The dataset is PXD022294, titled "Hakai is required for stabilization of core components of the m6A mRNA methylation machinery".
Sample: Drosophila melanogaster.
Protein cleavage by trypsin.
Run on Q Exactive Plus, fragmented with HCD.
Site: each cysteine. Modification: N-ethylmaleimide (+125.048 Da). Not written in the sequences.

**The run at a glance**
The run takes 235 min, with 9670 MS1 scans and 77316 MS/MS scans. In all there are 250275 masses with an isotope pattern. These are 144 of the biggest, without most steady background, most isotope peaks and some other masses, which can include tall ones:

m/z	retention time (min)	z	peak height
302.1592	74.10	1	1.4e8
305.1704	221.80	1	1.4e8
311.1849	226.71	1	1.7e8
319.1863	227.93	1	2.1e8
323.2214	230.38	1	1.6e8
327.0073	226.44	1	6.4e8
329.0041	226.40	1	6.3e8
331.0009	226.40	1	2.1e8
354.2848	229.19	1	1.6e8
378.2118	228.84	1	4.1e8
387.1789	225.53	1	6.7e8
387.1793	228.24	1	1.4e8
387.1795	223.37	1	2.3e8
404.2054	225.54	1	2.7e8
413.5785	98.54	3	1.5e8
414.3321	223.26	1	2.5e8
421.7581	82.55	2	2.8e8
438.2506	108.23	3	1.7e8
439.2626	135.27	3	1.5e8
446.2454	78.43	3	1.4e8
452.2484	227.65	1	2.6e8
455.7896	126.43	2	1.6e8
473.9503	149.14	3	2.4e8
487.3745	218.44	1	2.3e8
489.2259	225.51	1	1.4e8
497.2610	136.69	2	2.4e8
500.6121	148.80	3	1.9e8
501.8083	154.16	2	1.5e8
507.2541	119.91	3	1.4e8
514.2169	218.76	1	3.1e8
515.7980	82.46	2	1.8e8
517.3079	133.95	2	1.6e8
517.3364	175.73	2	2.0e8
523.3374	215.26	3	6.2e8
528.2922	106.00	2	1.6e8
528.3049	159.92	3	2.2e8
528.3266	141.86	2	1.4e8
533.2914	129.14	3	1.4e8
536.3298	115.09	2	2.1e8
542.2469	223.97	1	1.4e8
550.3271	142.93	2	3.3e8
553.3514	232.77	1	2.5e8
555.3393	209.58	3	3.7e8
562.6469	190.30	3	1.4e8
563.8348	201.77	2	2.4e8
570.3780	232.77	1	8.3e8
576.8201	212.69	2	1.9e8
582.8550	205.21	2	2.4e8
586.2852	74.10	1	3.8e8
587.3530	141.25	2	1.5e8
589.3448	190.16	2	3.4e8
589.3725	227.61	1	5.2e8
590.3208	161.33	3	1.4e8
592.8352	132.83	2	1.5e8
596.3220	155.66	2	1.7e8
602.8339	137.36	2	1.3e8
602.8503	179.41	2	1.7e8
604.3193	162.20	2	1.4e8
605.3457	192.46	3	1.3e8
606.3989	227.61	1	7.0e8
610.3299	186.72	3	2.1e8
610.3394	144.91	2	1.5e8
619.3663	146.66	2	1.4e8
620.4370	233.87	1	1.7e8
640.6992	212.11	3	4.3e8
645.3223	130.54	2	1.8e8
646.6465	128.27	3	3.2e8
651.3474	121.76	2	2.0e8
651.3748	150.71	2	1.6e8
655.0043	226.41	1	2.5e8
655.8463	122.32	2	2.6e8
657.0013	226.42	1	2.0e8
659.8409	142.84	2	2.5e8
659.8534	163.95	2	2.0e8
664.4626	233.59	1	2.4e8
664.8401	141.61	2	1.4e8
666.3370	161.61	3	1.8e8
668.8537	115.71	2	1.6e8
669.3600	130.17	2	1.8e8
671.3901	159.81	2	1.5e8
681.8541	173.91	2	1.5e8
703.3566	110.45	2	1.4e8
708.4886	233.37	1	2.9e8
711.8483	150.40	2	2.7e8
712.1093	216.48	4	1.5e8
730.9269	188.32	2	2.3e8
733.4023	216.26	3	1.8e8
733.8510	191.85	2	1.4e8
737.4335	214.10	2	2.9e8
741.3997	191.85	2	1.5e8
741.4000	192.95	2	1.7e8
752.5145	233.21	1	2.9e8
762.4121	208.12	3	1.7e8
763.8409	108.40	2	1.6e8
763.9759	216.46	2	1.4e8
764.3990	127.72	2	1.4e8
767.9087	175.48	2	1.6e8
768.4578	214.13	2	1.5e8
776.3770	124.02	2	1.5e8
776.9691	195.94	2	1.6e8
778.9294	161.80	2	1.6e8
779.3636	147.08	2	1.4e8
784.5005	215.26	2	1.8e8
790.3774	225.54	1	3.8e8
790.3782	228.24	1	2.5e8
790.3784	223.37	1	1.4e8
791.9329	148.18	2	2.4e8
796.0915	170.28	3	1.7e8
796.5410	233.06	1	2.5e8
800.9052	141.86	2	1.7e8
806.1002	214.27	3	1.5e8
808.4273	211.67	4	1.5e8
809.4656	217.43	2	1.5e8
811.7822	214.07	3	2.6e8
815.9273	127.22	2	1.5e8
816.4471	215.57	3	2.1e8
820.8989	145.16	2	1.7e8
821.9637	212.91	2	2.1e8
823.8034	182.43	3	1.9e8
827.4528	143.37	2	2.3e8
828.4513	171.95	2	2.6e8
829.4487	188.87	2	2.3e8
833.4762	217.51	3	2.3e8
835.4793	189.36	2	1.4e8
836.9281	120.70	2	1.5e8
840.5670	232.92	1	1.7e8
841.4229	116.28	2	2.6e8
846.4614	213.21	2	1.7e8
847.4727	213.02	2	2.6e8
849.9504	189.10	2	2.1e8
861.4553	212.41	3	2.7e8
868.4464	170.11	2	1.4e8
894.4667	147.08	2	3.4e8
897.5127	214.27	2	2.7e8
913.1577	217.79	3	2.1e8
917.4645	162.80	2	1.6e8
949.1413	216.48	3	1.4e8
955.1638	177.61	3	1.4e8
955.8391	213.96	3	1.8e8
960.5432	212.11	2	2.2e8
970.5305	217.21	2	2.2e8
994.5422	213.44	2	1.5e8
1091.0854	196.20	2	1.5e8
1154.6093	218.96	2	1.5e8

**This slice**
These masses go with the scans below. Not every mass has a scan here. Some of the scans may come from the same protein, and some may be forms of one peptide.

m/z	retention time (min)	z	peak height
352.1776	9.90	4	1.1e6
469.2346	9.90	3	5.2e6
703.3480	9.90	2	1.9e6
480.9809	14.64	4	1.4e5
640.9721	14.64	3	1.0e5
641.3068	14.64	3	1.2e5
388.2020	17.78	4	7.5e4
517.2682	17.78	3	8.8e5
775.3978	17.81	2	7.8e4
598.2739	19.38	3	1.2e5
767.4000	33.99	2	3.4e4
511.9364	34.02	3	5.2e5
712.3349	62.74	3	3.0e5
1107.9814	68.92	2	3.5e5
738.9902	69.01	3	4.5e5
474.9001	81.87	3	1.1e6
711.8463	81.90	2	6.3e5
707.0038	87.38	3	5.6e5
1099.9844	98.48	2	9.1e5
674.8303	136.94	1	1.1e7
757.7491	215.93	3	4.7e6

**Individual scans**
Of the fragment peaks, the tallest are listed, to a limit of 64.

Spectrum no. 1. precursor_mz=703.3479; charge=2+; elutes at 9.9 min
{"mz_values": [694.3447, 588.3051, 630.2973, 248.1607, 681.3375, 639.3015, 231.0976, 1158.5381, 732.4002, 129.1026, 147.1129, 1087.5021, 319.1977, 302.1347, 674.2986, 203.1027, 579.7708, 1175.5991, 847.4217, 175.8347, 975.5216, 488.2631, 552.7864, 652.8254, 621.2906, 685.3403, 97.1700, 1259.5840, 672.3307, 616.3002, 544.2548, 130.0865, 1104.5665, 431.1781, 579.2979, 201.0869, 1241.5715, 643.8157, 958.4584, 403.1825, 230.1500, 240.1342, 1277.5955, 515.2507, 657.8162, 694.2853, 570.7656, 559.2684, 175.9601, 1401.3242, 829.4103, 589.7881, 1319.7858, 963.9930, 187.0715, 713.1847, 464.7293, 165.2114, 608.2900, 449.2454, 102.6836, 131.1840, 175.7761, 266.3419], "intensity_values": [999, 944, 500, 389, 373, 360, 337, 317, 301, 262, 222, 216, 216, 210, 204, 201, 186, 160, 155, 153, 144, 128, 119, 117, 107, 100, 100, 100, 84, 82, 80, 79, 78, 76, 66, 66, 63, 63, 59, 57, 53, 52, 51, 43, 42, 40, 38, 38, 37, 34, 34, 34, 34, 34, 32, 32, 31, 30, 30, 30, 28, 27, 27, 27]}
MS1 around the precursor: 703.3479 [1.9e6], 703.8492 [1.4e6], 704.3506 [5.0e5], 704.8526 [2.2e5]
Peptide: TEAEKDRQEATK
P(correct): 99%
Ions assigned: 129.1026: y(1)-H2O | 130.0865: y(1)-NH3 | 147.1129: y(1) | 201.0869: EA internal | 203.1027: a(2) | 230.1500: y(2)-H2O | 231.0976: b(2) | 248.1607: y(2) | 302.1347: b(3) | 319.1977: y(3) | 403.1825: a(4) | 431.1781: b(4) | 488.2631: y(8)++ | 544.2548: b(9)++ | 552.7864: y(9)++ | 559.2684: b(5) | 570.7656: b(10)-H2O++ | 579.2979: y(10)-H2O++ | 579.7708: b(10)++ | 588.3051: y(10)++ | 621.2906: b(11)-H2O++ | 630.2973: b(11)++ | 643.8157: y(11)-H2O++ | 652.8254: y(11)++ | 674.2986: b(6) | 694.3447: precursor-H2O++ | 732.4002: y(6) | 829.4103: y(7)-H2O | 847.4217: y(7) | 958.4584: b(8) | 975.5216: y(8) | 1087.5021: b(9) | 1104.5665: y(9) | 1158.5381: b(10) | 1175.5991: y(10) | 1241.5715: b(11)-H2O | 1259.5840: b(11)

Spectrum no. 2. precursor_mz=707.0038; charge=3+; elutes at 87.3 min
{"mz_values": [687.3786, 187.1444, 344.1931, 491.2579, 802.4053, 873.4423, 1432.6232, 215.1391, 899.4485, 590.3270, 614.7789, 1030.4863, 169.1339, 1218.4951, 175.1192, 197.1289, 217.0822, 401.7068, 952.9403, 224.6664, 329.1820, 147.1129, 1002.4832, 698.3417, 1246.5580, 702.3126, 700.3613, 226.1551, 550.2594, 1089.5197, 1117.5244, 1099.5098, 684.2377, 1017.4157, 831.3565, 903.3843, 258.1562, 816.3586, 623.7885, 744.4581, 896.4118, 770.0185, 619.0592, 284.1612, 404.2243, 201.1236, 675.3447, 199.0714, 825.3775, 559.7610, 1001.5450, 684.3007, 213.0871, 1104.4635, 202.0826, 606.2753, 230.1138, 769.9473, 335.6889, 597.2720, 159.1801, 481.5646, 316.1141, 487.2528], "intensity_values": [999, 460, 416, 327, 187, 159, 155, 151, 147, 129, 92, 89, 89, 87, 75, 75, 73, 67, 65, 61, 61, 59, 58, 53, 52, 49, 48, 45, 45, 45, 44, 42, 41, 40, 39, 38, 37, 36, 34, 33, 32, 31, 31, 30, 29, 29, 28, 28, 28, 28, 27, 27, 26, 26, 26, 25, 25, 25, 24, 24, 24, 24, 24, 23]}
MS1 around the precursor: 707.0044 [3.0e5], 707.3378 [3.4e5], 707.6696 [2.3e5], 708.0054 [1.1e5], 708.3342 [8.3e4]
Peptide: TINSPKEEMSEADPVSTQR
P(correct): 99%
Ions assigned: 175.1192: y(1) | 187.1444: a(2) | 197.1289: b(2)-H2O | 199.0714: SE-H2O internal | 202.0826: NS internal | 213.0871: DP internal | 215.1391: b(2) | 217.0822: SE internal | 226.1551: PK internal | 230.1138: TQ internal | 284.1612: PVS internal | 316.1141: EAD internal | 329.1820: b(3) | 344.1931: y(6)++ | 401.7068: y(7)++ | 404.2243: y(3) | 491.2579: y(4) | 550.2594: b(10)-H2O++ | 590.3270: y(5) | 614.7789: b(11)-H2O++ | 623.7885: b(11)++ | 687.3786: y(6) | 702.3126: PKEEMS internal | 802.4053: y(7) | 873.4423: y(8) | 899.4485: b(8) | 952.9403: y(17)++ | 1002.4832: y(9) | 1030.4863: b(9) | 1089.5197: y(10) | 1099.5098: b(10)-H2O | 1117.5244: b(10) | 1246.5580: b(11) | 1432.6232: b(13)

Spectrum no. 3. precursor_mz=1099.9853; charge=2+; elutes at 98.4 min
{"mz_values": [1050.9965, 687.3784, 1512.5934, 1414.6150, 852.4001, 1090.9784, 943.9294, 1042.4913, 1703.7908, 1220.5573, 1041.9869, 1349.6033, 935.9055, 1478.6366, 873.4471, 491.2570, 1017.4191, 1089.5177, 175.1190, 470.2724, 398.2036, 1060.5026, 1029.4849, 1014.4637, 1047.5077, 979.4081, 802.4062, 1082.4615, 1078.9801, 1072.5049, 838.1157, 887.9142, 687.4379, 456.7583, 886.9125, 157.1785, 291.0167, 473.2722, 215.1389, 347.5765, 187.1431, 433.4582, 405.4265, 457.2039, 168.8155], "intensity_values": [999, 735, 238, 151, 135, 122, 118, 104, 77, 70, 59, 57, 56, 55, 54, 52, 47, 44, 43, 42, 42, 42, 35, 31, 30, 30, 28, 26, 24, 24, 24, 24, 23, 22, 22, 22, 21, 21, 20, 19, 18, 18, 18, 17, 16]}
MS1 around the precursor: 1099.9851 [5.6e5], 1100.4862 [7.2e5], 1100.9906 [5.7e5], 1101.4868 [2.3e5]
Compared with scan 2, the neutral mass is about 79.97 Da heavier. The peaks in common include that scan's b(2), y(1), y(4), y(6), y(7), y(8) and y(10). Shifted by that mass: that scan's b(8) to 979.4081, b(13) to 1512.5934.
Peptide: TINS[+79.9663]PKEEMSEADPVSTQR
P(correct): 99%
Ions assigned: 175.1190: y(1) | 187.1431: a(2) | 215.1389: b(2) | 398.2036: b(4)-H3PO4 | 491.2570: y(4) | 687.3784: y(6) | 802.4062: y(7) | 852.4001: y(15)++ | 873.4471: y(8) | 886.9125: y(16)-H3PO4++ | 935.9055: y(16)++ | 943.9294: y(17)-H3PO4++ | 979.4081: b(8) | 1050.9965: precursor-H3PO4++ | 1089.5177: y(10) | 1090.9784: precursor-H2O++ | 1220.5573: y(11) | 1349.6033: y(12) | 1414.6150: b(13)-H3PO4 | 1478.6366: y(13) | 1512.5934: b(13) | 1703.7908: y(15)

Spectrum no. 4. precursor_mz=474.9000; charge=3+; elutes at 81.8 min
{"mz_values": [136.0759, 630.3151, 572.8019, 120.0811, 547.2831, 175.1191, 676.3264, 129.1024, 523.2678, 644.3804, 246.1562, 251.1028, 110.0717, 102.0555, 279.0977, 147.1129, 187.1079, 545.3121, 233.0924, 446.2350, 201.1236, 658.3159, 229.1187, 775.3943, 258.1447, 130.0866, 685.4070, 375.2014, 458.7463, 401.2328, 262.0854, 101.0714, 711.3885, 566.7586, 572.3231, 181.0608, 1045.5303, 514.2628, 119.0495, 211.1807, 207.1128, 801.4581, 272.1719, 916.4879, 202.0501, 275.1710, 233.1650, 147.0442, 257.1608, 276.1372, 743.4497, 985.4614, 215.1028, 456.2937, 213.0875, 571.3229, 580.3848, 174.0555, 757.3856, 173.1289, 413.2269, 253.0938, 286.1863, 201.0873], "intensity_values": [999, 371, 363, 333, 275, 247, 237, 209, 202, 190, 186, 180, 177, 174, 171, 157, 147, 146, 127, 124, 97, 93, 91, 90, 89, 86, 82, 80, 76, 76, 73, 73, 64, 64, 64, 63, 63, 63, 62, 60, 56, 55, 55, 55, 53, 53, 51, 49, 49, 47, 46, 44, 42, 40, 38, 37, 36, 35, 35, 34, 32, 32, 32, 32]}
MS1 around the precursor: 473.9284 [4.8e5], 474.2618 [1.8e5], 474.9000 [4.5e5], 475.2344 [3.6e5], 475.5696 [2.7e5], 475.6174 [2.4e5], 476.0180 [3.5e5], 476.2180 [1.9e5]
Peptide: YDVEDGLRAEQK
P(correct): 99%
Ions assigned: 101.0714: immonium Q | 102.0555: immonium E | 129.1024: y(1)-H2O | 130.0866: y(1)-NH3 | 136.0759: immonium Y | 147.1129: y(1) | 187.1079: DV-CO internal | 201.0873: AE internal | 201.1236: VE-CO internal | 215.1028: DV internal | 229.1187: VE internal | 251.1028: a(2) | 257.1608: y(2)-H2O | 258.1447: y(2)-NH3 | 275.1710: y(2) | 279.0977: b(2) | 401.2328: y(7)++ | 458.7463: y(8)++ | 514.2628: y(9)-H2O++ | 523.2678: y(9)++ | 572.8019: y(10)++ | 630.3151: y(11)++ | 801.4581: y(7) | 916.4879: y(8) | 1045.5303: y(9)
Probable second peptide in the scan: M[+15.9949]KVGIVVETAEAR, 3+, precursor 473.59. Ions: 175.1191: y(1) | 246.1562: y(2) | 276.1372: b(2) | 375.2014: y(3) | 446.2350: y(4) | 545.3121: b(5) | 547.2831: y(5) | 644.3804: b(6) | 676.3264: y(6) | 743.4497: b(7) | 775.3943: y(7)

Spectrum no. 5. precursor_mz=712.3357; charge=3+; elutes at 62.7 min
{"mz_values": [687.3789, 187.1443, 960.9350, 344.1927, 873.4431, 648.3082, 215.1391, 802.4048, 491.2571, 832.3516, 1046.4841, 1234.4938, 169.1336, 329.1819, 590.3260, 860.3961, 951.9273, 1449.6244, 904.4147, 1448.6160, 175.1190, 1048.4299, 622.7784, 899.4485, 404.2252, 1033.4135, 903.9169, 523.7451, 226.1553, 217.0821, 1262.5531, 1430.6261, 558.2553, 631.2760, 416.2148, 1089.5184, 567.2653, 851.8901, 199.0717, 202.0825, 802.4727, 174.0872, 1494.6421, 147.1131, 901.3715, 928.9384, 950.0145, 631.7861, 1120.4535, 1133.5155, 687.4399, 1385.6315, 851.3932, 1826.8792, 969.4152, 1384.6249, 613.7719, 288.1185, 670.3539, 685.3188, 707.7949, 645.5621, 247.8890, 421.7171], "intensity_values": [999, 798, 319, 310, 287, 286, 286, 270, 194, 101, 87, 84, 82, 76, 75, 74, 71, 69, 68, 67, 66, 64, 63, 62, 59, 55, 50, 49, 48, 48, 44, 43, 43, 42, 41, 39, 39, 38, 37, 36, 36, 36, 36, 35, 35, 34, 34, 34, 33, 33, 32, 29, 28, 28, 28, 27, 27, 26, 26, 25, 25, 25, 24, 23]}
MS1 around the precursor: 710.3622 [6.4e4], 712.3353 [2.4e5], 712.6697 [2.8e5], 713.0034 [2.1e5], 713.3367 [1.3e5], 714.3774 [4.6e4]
Against scan 2, this peptide measures about 16.00 Da heavier. Shared peaks include that scan's y(3), y(4), y(5), y(6), y(6)++, y(7), y(8) and y(10). Moved by the same mass, divided by the ion's charge: scan 2's b(9) to 1046.4841, b(10) to 1133.5155, b(11) to 1262.5531, b(11)++ to 631.7861, b(13) to 1448.6160.
Peptide: TINSPKEEM[+15.9949]SEADPVSTQR
P(correct): 99%
Ions assigned: 174.0872: NS-CO internal | 175.1190: y(1) | 187.1443: a(2) | 199.0717: SE-H2O internal | 202.0825: NS internal | 215.1391: b(2) | 217.0821: SE internal | 226.1553: PK internal | 288.1185: SEA internal | 329.1819: b(3) | 344.1927: y(6)++ | 404.2252: y(3) | 416.2148: b(4) | 491.2571: y(4) | 523.7451: b(9)++ | 558.2553: b(10)-H2O++ | 567.2653: b(10)++ | 590.3260: y(5) | 622.7784: b(11)-H2O++ | 631.2760: PKEEM[+15.9949] internal | 631.7861: b(11)++ | 670.3539: y(6)-NH3 | 687.3789: y(6) | 802.4048: y(7) | 851.3932: y(15)-H2O++ | 851.8901: y(15)-NH3++ | 860.3961: y(15)++ | 873.4431: y(8) | 899.4485: b(8) | 903.9169: y(16)++ | 904.4147: y(16)++ M+1 | 928.9384: y(17)-CH4SO++ | 951.9273: y(17)-H2O++ | 960.9350: y(17)++ | 1046.4841: b(9) | 1089.5184: y(10) | 1133.5155: b(10) | 1262.5531: b(11) | 1384.6249: b(13)-CH4SO | 1385.6315: b(13)-CH4SO M+1 | 1448.6160: b(13) | 1449.6244: b(13) M+1 | 1494.6421: y(13)

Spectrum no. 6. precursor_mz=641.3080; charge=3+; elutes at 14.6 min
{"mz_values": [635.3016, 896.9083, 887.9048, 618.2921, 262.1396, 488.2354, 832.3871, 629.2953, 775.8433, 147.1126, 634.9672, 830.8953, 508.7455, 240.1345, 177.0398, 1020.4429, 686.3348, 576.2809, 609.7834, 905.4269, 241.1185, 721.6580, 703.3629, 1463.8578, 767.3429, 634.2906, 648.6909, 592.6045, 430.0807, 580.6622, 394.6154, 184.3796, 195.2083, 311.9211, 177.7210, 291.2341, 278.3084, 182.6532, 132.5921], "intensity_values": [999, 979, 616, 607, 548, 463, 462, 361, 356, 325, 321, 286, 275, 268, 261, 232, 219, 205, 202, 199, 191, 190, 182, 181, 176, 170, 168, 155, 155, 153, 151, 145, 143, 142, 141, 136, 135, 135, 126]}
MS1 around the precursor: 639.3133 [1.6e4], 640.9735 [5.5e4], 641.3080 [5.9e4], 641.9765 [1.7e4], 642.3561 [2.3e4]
Peptide: KELAEDSKDSDSKPEDK with an M+1 precursor
P(correct): 99%
Ions assigned: 147.1126: y(1) | 240.1345: b(2)-H2O | 241.1185: b(2)-NH3 | 262.1396: y(2) | 488.2354: y(4) | 508.7455: b(9)++ | 609.7834: b(11)++ | 618.2921: y(11)++ | 634.9672: precursor-H2O+++ | 635.3016: precursor-NH3+++ | 686.3348: b(6) | 703.3629: y(6) | 775.8433: y(14)++ | 832.3871: y(15)++ | 887.9048: b(16)++ | 896.9083: y(16)++ | 905.4269: y(8) | 1020.4429: y(9)

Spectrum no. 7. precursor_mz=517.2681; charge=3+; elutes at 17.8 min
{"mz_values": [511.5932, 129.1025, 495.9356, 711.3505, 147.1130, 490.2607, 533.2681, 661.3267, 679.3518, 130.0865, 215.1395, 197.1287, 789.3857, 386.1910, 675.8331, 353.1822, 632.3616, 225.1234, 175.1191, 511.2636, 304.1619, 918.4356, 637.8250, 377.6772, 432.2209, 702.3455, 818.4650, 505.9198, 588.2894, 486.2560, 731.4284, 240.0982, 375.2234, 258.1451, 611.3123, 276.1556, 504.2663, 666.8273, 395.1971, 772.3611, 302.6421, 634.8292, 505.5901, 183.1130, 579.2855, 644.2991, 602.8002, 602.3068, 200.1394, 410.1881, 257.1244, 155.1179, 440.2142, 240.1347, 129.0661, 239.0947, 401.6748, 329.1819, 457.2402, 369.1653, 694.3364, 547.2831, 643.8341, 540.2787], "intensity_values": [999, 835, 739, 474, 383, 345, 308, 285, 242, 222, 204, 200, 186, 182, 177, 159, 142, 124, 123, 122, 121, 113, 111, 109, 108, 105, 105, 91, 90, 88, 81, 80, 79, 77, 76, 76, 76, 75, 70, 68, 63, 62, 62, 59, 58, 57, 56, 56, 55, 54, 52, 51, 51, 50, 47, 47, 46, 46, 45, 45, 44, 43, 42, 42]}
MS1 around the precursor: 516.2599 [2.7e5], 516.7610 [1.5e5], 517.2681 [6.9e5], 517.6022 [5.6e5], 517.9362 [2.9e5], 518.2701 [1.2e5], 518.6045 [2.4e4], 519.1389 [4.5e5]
Peptide: KAEQM[+15.9949]QSVKEVEK
P(correct): 99%
Ions assigned: 129.1025: y(1)-H2O | 130.0865: y(1)-NH3 | 147.1130: y(1) | 183.1130: b(2)-NH3 | 200.1394: b(2) | 258.1451: y(2)-H2O | 276.1556: y(2) | 302.6421: b(5)++ | 329.1819: b(3) | 375.2234: y(3) | 401.6748: b(7)-NH3++ | 410.1881: b(7)++ | 440.2142: b(4)-NH3 | 457.2402: b(4) | 486.2560: y(4)-H2O | 495.9356: precursor-CH4SO+++ | 504.2663: y(4) | 511.2636: precursor-H2O+++ | 511.5932: precursor-NH3+++ | 540.2787: b(5)-CH4SO | 547.2831: y(9)++ | 579.2855: b(10)-H2O++ | 588.2894: b(10)++ | 602.3068: y(10)-H2O++ | 602.8002: y(10)-NH3++ | 611.3123: y(10)++ | 632.3616: y(5) | 637.8250: b(11)++ | 643.8341: y(11)-CH4SO++ | 666.8273: y(11)-H2O++ | 675.8331: y(11)++ | 679.3518: y(12)-CH4SO++ | 702.3455: b(12)++ | 711.3505: y(12)++ | 731.4284: y(6) | 818.4650: y(7) | 918.4356: b(8)

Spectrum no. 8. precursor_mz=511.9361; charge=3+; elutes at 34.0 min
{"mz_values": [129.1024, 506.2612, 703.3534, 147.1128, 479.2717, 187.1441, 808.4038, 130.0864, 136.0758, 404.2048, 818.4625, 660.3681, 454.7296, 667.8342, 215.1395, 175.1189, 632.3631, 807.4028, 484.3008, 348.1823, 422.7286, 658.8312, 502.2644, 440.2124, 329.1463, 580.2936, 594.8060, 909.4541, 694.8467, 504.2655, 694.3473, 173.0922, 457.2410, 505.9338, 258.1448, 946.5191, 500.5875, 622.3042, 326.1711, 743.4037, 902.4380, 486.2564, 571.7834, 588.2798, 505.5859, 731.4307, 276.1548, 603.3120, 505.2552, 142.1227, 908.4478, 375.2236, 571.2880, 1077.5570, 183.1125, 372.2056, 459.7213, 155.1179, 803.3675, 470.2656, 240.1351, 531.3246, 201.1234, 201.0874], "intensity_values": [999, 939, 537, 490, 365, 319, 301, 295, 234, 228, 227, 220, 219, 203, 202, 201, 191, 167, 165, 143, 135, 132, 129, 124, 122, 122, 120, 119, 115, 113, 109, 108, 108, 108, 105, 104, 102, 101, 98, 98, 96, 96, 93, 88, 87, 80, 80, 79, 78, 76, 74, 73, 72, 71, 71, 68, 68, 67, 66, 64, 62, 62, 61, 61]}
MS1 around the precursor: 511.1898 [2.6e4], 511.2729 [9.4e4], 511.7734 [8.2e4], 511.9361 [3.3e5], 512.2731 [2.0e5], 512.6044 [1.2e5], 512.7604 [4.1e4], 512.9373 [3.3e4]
Relative to scan 7, the neutral mass is about 16.00 Da lighter. Shared peaks include that scan's b(4), y(1), y(2), y(3), y(4), y(5), y(6) and y(7). Shifted by that mass, divided by the ion's charge: that scan's b(8) to 902.4380, b(10)++ to 580.2936, b(12)++ to 694.3473, y(10)++ to 603.3120, y(11)++ to 667.8342.
Peptide: KAEQMQSVKEVEK
P(correct): 99%
Ions assigned: 129.1024: y(1)-H2O | 130.0864: y(1)-NH3 | 147.1128: y(1) | 173.0922: AE-CO internal | 183.1125: b(2)-NH3 | 201.0874: AE internal | 258.1448: y(2)-H2O | 276.1548: y(2) | 329.1463: AEQ internal | 375.2236: y(3) | 440.2124: b(4)-NH3 | 457.2410: b(4) | 486.2564: y(4)-H2O | 504.2655: y(4) | 505.9338: precursor-H2O+++ | 506.2612: precursor-NH3+++ | 571.2880: b(10)-H2O++ | 571.7834: b(10)-NH3++ | 580.2936: b(10)++ | 588.2798: b(5) | 603.3120: y(10)++ | 632.3631: y(5) | 658.8312: y(11)-H2O++ | 667.8342: y(11)++ | 694.3473: b(12)++ | 694.8467: b(12)++ M+1 | 703.3534: y(12)++ | 731.4307: y(6) | 803.3675: b(7) | 818.4625: y(7) | 902.4380: b(8) | 946.5191: y(8) | 1077.5570: y(9)

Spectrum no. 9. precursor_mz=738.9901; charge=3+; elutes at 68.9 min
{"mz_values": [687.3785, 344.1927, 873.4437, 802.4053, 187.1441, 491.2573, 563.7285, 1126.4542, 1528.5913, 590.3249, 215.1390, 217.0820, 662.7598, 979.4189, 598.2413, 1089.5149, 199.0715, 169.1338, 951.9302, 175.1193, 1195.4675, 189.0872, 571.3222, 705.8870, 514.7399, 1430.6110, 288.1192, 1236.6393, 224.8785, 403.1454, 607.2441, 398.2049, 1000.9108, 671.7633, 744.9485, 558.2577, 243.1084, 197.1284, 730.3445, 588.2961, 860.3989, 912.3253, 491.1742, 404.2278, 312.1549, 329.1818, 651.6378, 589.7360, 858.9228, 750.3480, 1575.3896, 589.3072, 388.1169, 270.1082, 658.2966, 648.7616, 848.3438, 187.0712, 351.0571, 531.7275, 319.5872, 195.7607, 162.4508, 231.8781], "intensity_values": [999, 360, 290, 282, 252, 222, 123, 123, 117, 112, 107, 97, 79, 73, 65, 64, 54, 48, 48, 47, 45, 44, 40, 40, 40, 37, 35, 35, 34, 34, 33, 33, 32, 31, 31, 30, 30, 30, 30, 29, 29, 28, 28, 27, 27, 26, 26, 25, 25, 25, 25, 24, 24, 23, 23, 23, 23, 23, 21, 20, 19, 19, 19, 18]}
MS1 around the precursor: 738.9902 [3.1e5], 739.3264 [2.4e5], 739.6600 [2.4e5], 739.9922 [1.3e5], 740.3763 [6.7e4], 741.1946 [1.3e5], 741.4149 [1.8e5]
Compared with scan 3, this peptide measures about 15.99 Da heavier. The peaks in common include scan 3's b(2), b(8), y(1), y(4), y(6), y(7), y(8) and y(10). Shifted by that mass, divided by the ion's charge: that scan's b(13) to 1528.5913, y(15)++ to 860.3989.
Peptide: TINS[+79.9663]PKEEM[+15.9949]SEADPVSTQR
P(correct): 99%
Ions assigned: 175.1193: y(1) | 187.0712: AD internal | 187.1441: a(2) | 189.0872: ST internal | 197.1284: b(2)-H2O | 199.0715: SE-H2O internal | 215.1390: b(2) | 217.0820: SE internal | 270.1082: SEA-H2O internal | 288.1192: SEA internal | 312.1549: b(3)-NH3 | 329.1818: b(3) | 344.1927: y(6)++ | 398.2049: b(4)-H3PO4 | 403.1454: SEAD internal | 404.2278: y(3) | 491.2573: y(4) | 514.7399: b(9)-H3PO4++ | 558.2577: b(10)-H3PO4++ | 563.7285: b(9)++ | 590.3249: y(5) | 598.2413: b(10)-H2O++ | 607.2441: b(10)++ | 658.2966: b(12)-H3PO4++ | 662.7598: b(11)-H2O++ | 671.7633: b(11)++ | 687.3785: y(6) | 802.4053: y(7) | 860.3989: y(15)++ | 873.4437: y(8) | 951.9302: y(17)-H3PO4++ | 979.4189: b(8) | 1000.9108: y(17)++ | 1089.5149: y(10) | 1126.4542: b(9) | 1195.4675: b(10)-H2O | 1430.6110: b(13)-H3PO4 | 1528.5913: b(13)

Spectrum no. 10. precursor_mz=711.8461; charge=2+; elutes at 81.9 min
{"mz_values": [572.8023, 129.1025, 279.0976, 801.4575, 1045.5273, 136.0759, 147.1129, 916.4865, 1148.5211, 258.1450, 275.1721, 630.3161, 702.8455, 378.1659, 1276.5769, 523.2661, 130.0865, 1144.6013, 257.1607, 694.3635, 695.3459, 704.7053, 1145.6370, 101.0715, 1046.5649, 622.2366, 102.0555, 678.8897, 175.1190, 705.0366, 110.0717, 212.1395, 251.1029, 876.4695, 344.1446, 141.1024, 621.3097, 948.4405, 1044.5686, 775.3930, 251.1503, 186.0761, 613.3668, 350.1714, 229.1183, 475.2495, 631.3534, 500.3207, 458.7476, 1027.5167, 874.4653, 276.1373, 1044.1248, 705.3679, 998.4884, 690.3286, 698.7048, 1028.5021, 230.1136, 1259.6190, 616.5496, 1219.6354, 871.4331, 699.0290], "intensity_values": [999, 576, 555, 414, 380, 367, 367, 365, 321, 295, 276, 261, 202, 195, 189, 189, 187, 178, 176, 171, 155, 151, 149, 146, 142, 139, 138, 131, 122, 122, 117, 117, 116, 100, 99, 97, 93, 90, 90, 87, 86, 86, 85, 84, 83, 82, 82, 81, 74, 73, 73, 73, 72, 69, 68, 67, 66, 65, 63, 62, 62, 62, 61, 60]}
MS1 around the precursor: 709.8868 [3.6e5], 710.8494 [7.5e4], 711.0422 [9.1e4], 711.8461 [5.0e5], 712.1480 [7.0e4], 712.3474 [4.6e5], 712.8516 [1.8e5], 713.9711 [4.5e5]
The same neutral mass as scan 4, in a different charge state and at about the same time. Shared peaks include that scan's y(2), y(7), y(8), y(8)++, y(9), y(9)++, y(10)++ and y(11)++.
Peptide: YDVEDGLRAEQK
P(correct): 99%
Ions assigned: 101.0715: immonium Q | 102.0555: immonium E | 129.1025: y(1)-H2O | 130.0865: y(1)-NH3 | 136.0759: immonium Y | 147.1129: y(1) | 229.1183: VE internal | 251.1029: a(2) | 257.1607: y(2)-H2O | 258.1450: y(2)-NH3 | 275.1721: y(2) | 279.0976: b(2) | 344.1446: DVE internal | 350.1714: a(3) | 378.1659: b(3) | 458.7476: y(8)++ | 475.2495: y(4) | 523.2661: y(9)++ | 572.8023: y(10)++ | 621.3097: y(11)-H2O++ | 622.2366: b(5) | 630.3161: y(11)++ | 631.3534: y(5) | 702.8455: precursor-H2O++ | 801.4575: y(7) | 916.4865: y(8) | 948.4405: b(8) | 1027.5167: y(9)-H2O | 1028.5021: y(9)-NH3 | 1045.5273: y(9) | 1144.6013: y(10) | 1148.5211: b(10) | 1259.6190: y(11) | 1276.5769: b(11)

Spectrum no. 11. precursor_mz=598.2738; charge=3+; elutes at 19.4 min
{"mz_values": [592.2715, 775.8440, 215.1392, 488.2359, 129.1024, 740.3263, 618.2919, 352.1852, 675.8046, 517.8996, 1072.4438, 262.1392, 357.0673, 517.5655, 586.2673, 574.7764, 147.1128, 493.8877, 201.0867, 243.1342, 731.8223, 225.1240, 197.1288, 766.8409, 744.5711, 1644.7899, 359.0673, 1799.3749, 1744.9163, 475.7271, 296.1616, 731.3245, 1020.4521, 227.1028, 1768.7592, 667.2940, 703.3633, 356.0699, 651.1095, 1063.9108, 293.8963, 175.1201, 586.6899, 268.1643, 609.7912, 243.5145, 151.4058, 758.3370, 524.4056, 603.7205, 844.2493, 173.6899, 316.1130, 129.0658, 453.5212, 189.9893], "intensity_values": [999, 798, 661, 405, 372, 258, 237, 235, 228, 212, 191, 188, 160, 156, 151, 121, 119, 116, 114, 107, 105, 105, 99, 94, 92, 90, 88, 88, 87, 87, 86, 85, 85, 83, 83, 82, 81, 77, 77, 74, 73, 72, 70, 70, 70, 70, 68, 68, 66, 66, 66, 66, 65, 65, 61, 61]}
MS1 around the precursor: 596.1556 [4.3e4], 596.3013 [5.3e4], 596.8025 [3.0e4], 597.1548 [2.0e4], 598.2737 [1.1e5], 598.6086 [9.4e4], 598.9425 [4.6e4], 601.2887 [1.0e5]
Peptide: ELAEDSKDSDSKPEDK
P(correct): 99%
Ions assigned: 129.1024: y(1)-H2O | 147.1128: y(1) | 201.0867: AE internal | 215.1392: a(2) | 225.1240: b(2)-H2O | 227.1028: PE internal | 243.1342: b(2) | 262.1392: y(2) | 296.1616: b(3)-H2O | 316.1130: AED internal | 352.1852: y(6)++ | 488.2359: y(4) | 493.8877: y(13)+++ | 517.5655: y(14)+++ | 517.8996: y(14)+++ M+1 | 574.7764: y(10)++ | 592.2715: precursor-H2O+++ | 618.2919: y(11)++ | 667.2940: y(12)-NH3++ | 675.8046: y(12)++ | 703.3633: y(6) | 731.3245: y(13)-H2O++ | 731.8223: y(13)-H2O++ M+1 | 740.3263: y(13)++ | 766.8409: y(14)-H2O++ | 775.8440: y(14)++ | 1020.4521: y(9) | 1072.4438: b(10)-H2O

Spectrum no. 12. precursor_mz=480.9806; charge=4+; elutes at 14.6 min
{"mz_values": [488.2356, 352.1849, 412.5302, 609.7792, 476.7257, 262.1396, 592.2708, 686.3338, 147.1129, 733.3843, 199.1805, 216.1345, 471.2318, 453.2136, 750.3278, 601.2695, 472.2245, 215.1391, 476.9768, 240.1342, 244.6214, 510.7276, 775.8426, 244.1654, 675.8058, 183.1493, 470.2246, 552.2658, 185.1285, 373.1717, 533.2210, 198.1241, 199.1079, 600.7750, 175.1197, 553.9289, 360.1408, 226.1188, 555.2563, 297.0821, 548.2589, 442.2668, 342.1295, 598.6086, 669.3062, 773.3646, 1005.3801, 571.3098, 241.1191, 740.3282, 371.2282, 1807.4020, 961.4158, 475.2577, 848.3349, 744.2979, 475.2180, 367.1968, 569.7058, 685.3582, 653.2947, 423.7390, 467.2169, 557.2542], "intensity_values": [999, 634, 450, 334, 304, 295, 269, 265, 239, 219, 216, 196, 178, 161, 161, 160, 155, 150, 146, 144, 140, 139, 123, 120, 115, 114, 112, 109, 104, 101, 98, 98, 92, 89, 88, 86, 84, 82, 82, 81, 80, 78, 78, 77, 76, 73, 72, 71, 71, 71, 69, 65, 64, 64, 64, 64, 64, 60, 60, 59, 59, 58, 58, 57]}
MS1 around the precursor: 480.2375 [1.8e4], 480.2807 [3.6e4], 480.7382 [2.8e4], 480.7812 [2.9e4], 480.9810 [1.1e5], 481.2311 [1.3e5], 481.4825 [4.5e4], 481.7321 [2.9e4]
Compared with scan 11, the neutral mass is about 128.09 Da heavier. The peaks in common include that scan's y(1), y(2), y(4), y(6)++, y(12)++, y(13)++ and y(14)++. Shifted by that mass: scan 11's b(2) to 371.2282 (b(3) here).
Peptide: KELAEDSKDSDSKPEDK
P(correct): 99%
Ions assigned: 147.1129: y(1) | 185.1285: LA internal | 198.1241: SK-H2O internal | 216.1345: SK internal | 240.1342: b(2)-H2O | 241.1191: b(2)-NH3 | 244.6214: y(4)++ | 262.1396: y(2) | 342.1295: PED internal | 352.1849: y(6)++ | 371.2282: b(3) | 373.1717: y(3)-H2O | 412.5302: y(11)+++ | 442.2668: b(4) | 453.2136: y(8)++ | 470.2246: y(4)-H2O | 476.7257: precursor-NH3++++ | 476.9768: precursor-NH3++++ M+1 | 488.2356: y(4) | 510.7276: y(9)++ | 552.2658: b(10)++ | 553.9289: b(15)+++ | 555.2563: y(15)+++ | 571.3098: b(5) | 592.2708: b(16)+++ | 600.7750: b(11)-H2O++ | 601.2695: b(11)-NH3++ | 609.7792: b(11)++ | 653.2947: b(12)++ | 669.3062: b(6)-NH3 | 675.8058: y(12)++ | 685.3582: y(6)-H2O | 686.3338: b(6) | 740.3282: y(13)++ | 773.3646: b(7) | 775.8426: y(14)++

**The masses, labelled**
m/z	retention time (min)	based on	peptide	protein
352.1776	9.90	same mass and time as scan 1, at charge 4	TEAEKDRQEATK	Ars2
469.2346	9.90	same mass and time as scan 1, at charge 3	TEAEKDRQEATK	Ars2
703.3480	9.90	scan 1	TEAEKDRQEATK	Ars2
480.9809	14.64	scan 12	KELAEDSKDSDSKPEDK	Ars2
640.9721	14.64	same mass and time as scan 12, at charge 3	KELAEDSKDSDSKPEDK	Ars2
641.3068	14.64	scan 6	KELAEDSKDSDSKPEDK with an M+1 precursor	Ars2
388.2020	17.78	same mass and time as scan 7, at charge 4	KAEQM[+15.9949]QSVKEVEK	Ars2
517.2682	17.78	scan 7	KAEQM[+15.9949]QSVKEVEK	Ars2
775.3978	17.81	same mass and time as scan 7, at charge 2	KAEQM[+15.9949]QSVKEVEK	Ars2
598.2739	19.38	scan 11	ELAEDSKDSDSKPEDK	Ars2
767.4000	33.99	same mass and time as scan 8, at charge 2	KAEQMQSVKEVEK	Ars2
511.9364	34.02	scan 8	KAEQMQSVKEVEK	Ars2
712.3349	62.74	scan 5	TINSPKEEM[+15.9949]SEADPVSTQR	Ars2
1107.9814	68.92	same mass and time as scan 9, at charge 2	TINS[+79.9663]PKEEM[+15.9949]SEADPVSTQR	Ars2
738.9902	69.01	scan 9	TINS[+79.9663]PKEEM[+15.9949]SEADPVSTQR	Ars2
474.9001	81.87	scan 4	YDVEDGLRAEQK	Ars2
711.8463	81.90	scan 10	YDVEDGLRAEQK	Ars2
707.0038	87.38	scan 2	TINSPKEEMSEADPVSTQR	Ars2
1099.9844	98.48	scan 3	TINS[+79.9663]PKEEMSEADPVSTQR	Ars2
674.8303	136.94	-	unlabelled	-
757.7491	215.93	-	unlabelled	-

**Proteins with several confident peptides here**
- Scans 1, 2, 3, 4, 5, 6, 7, 8, 9, 10, 11 and 12: 6 peptides of Serrate RNA effector molecule homolog (Ars2, Q9V9K7). These scans cover residues 287-318, 343-359 and 396-419 of its 943 residues.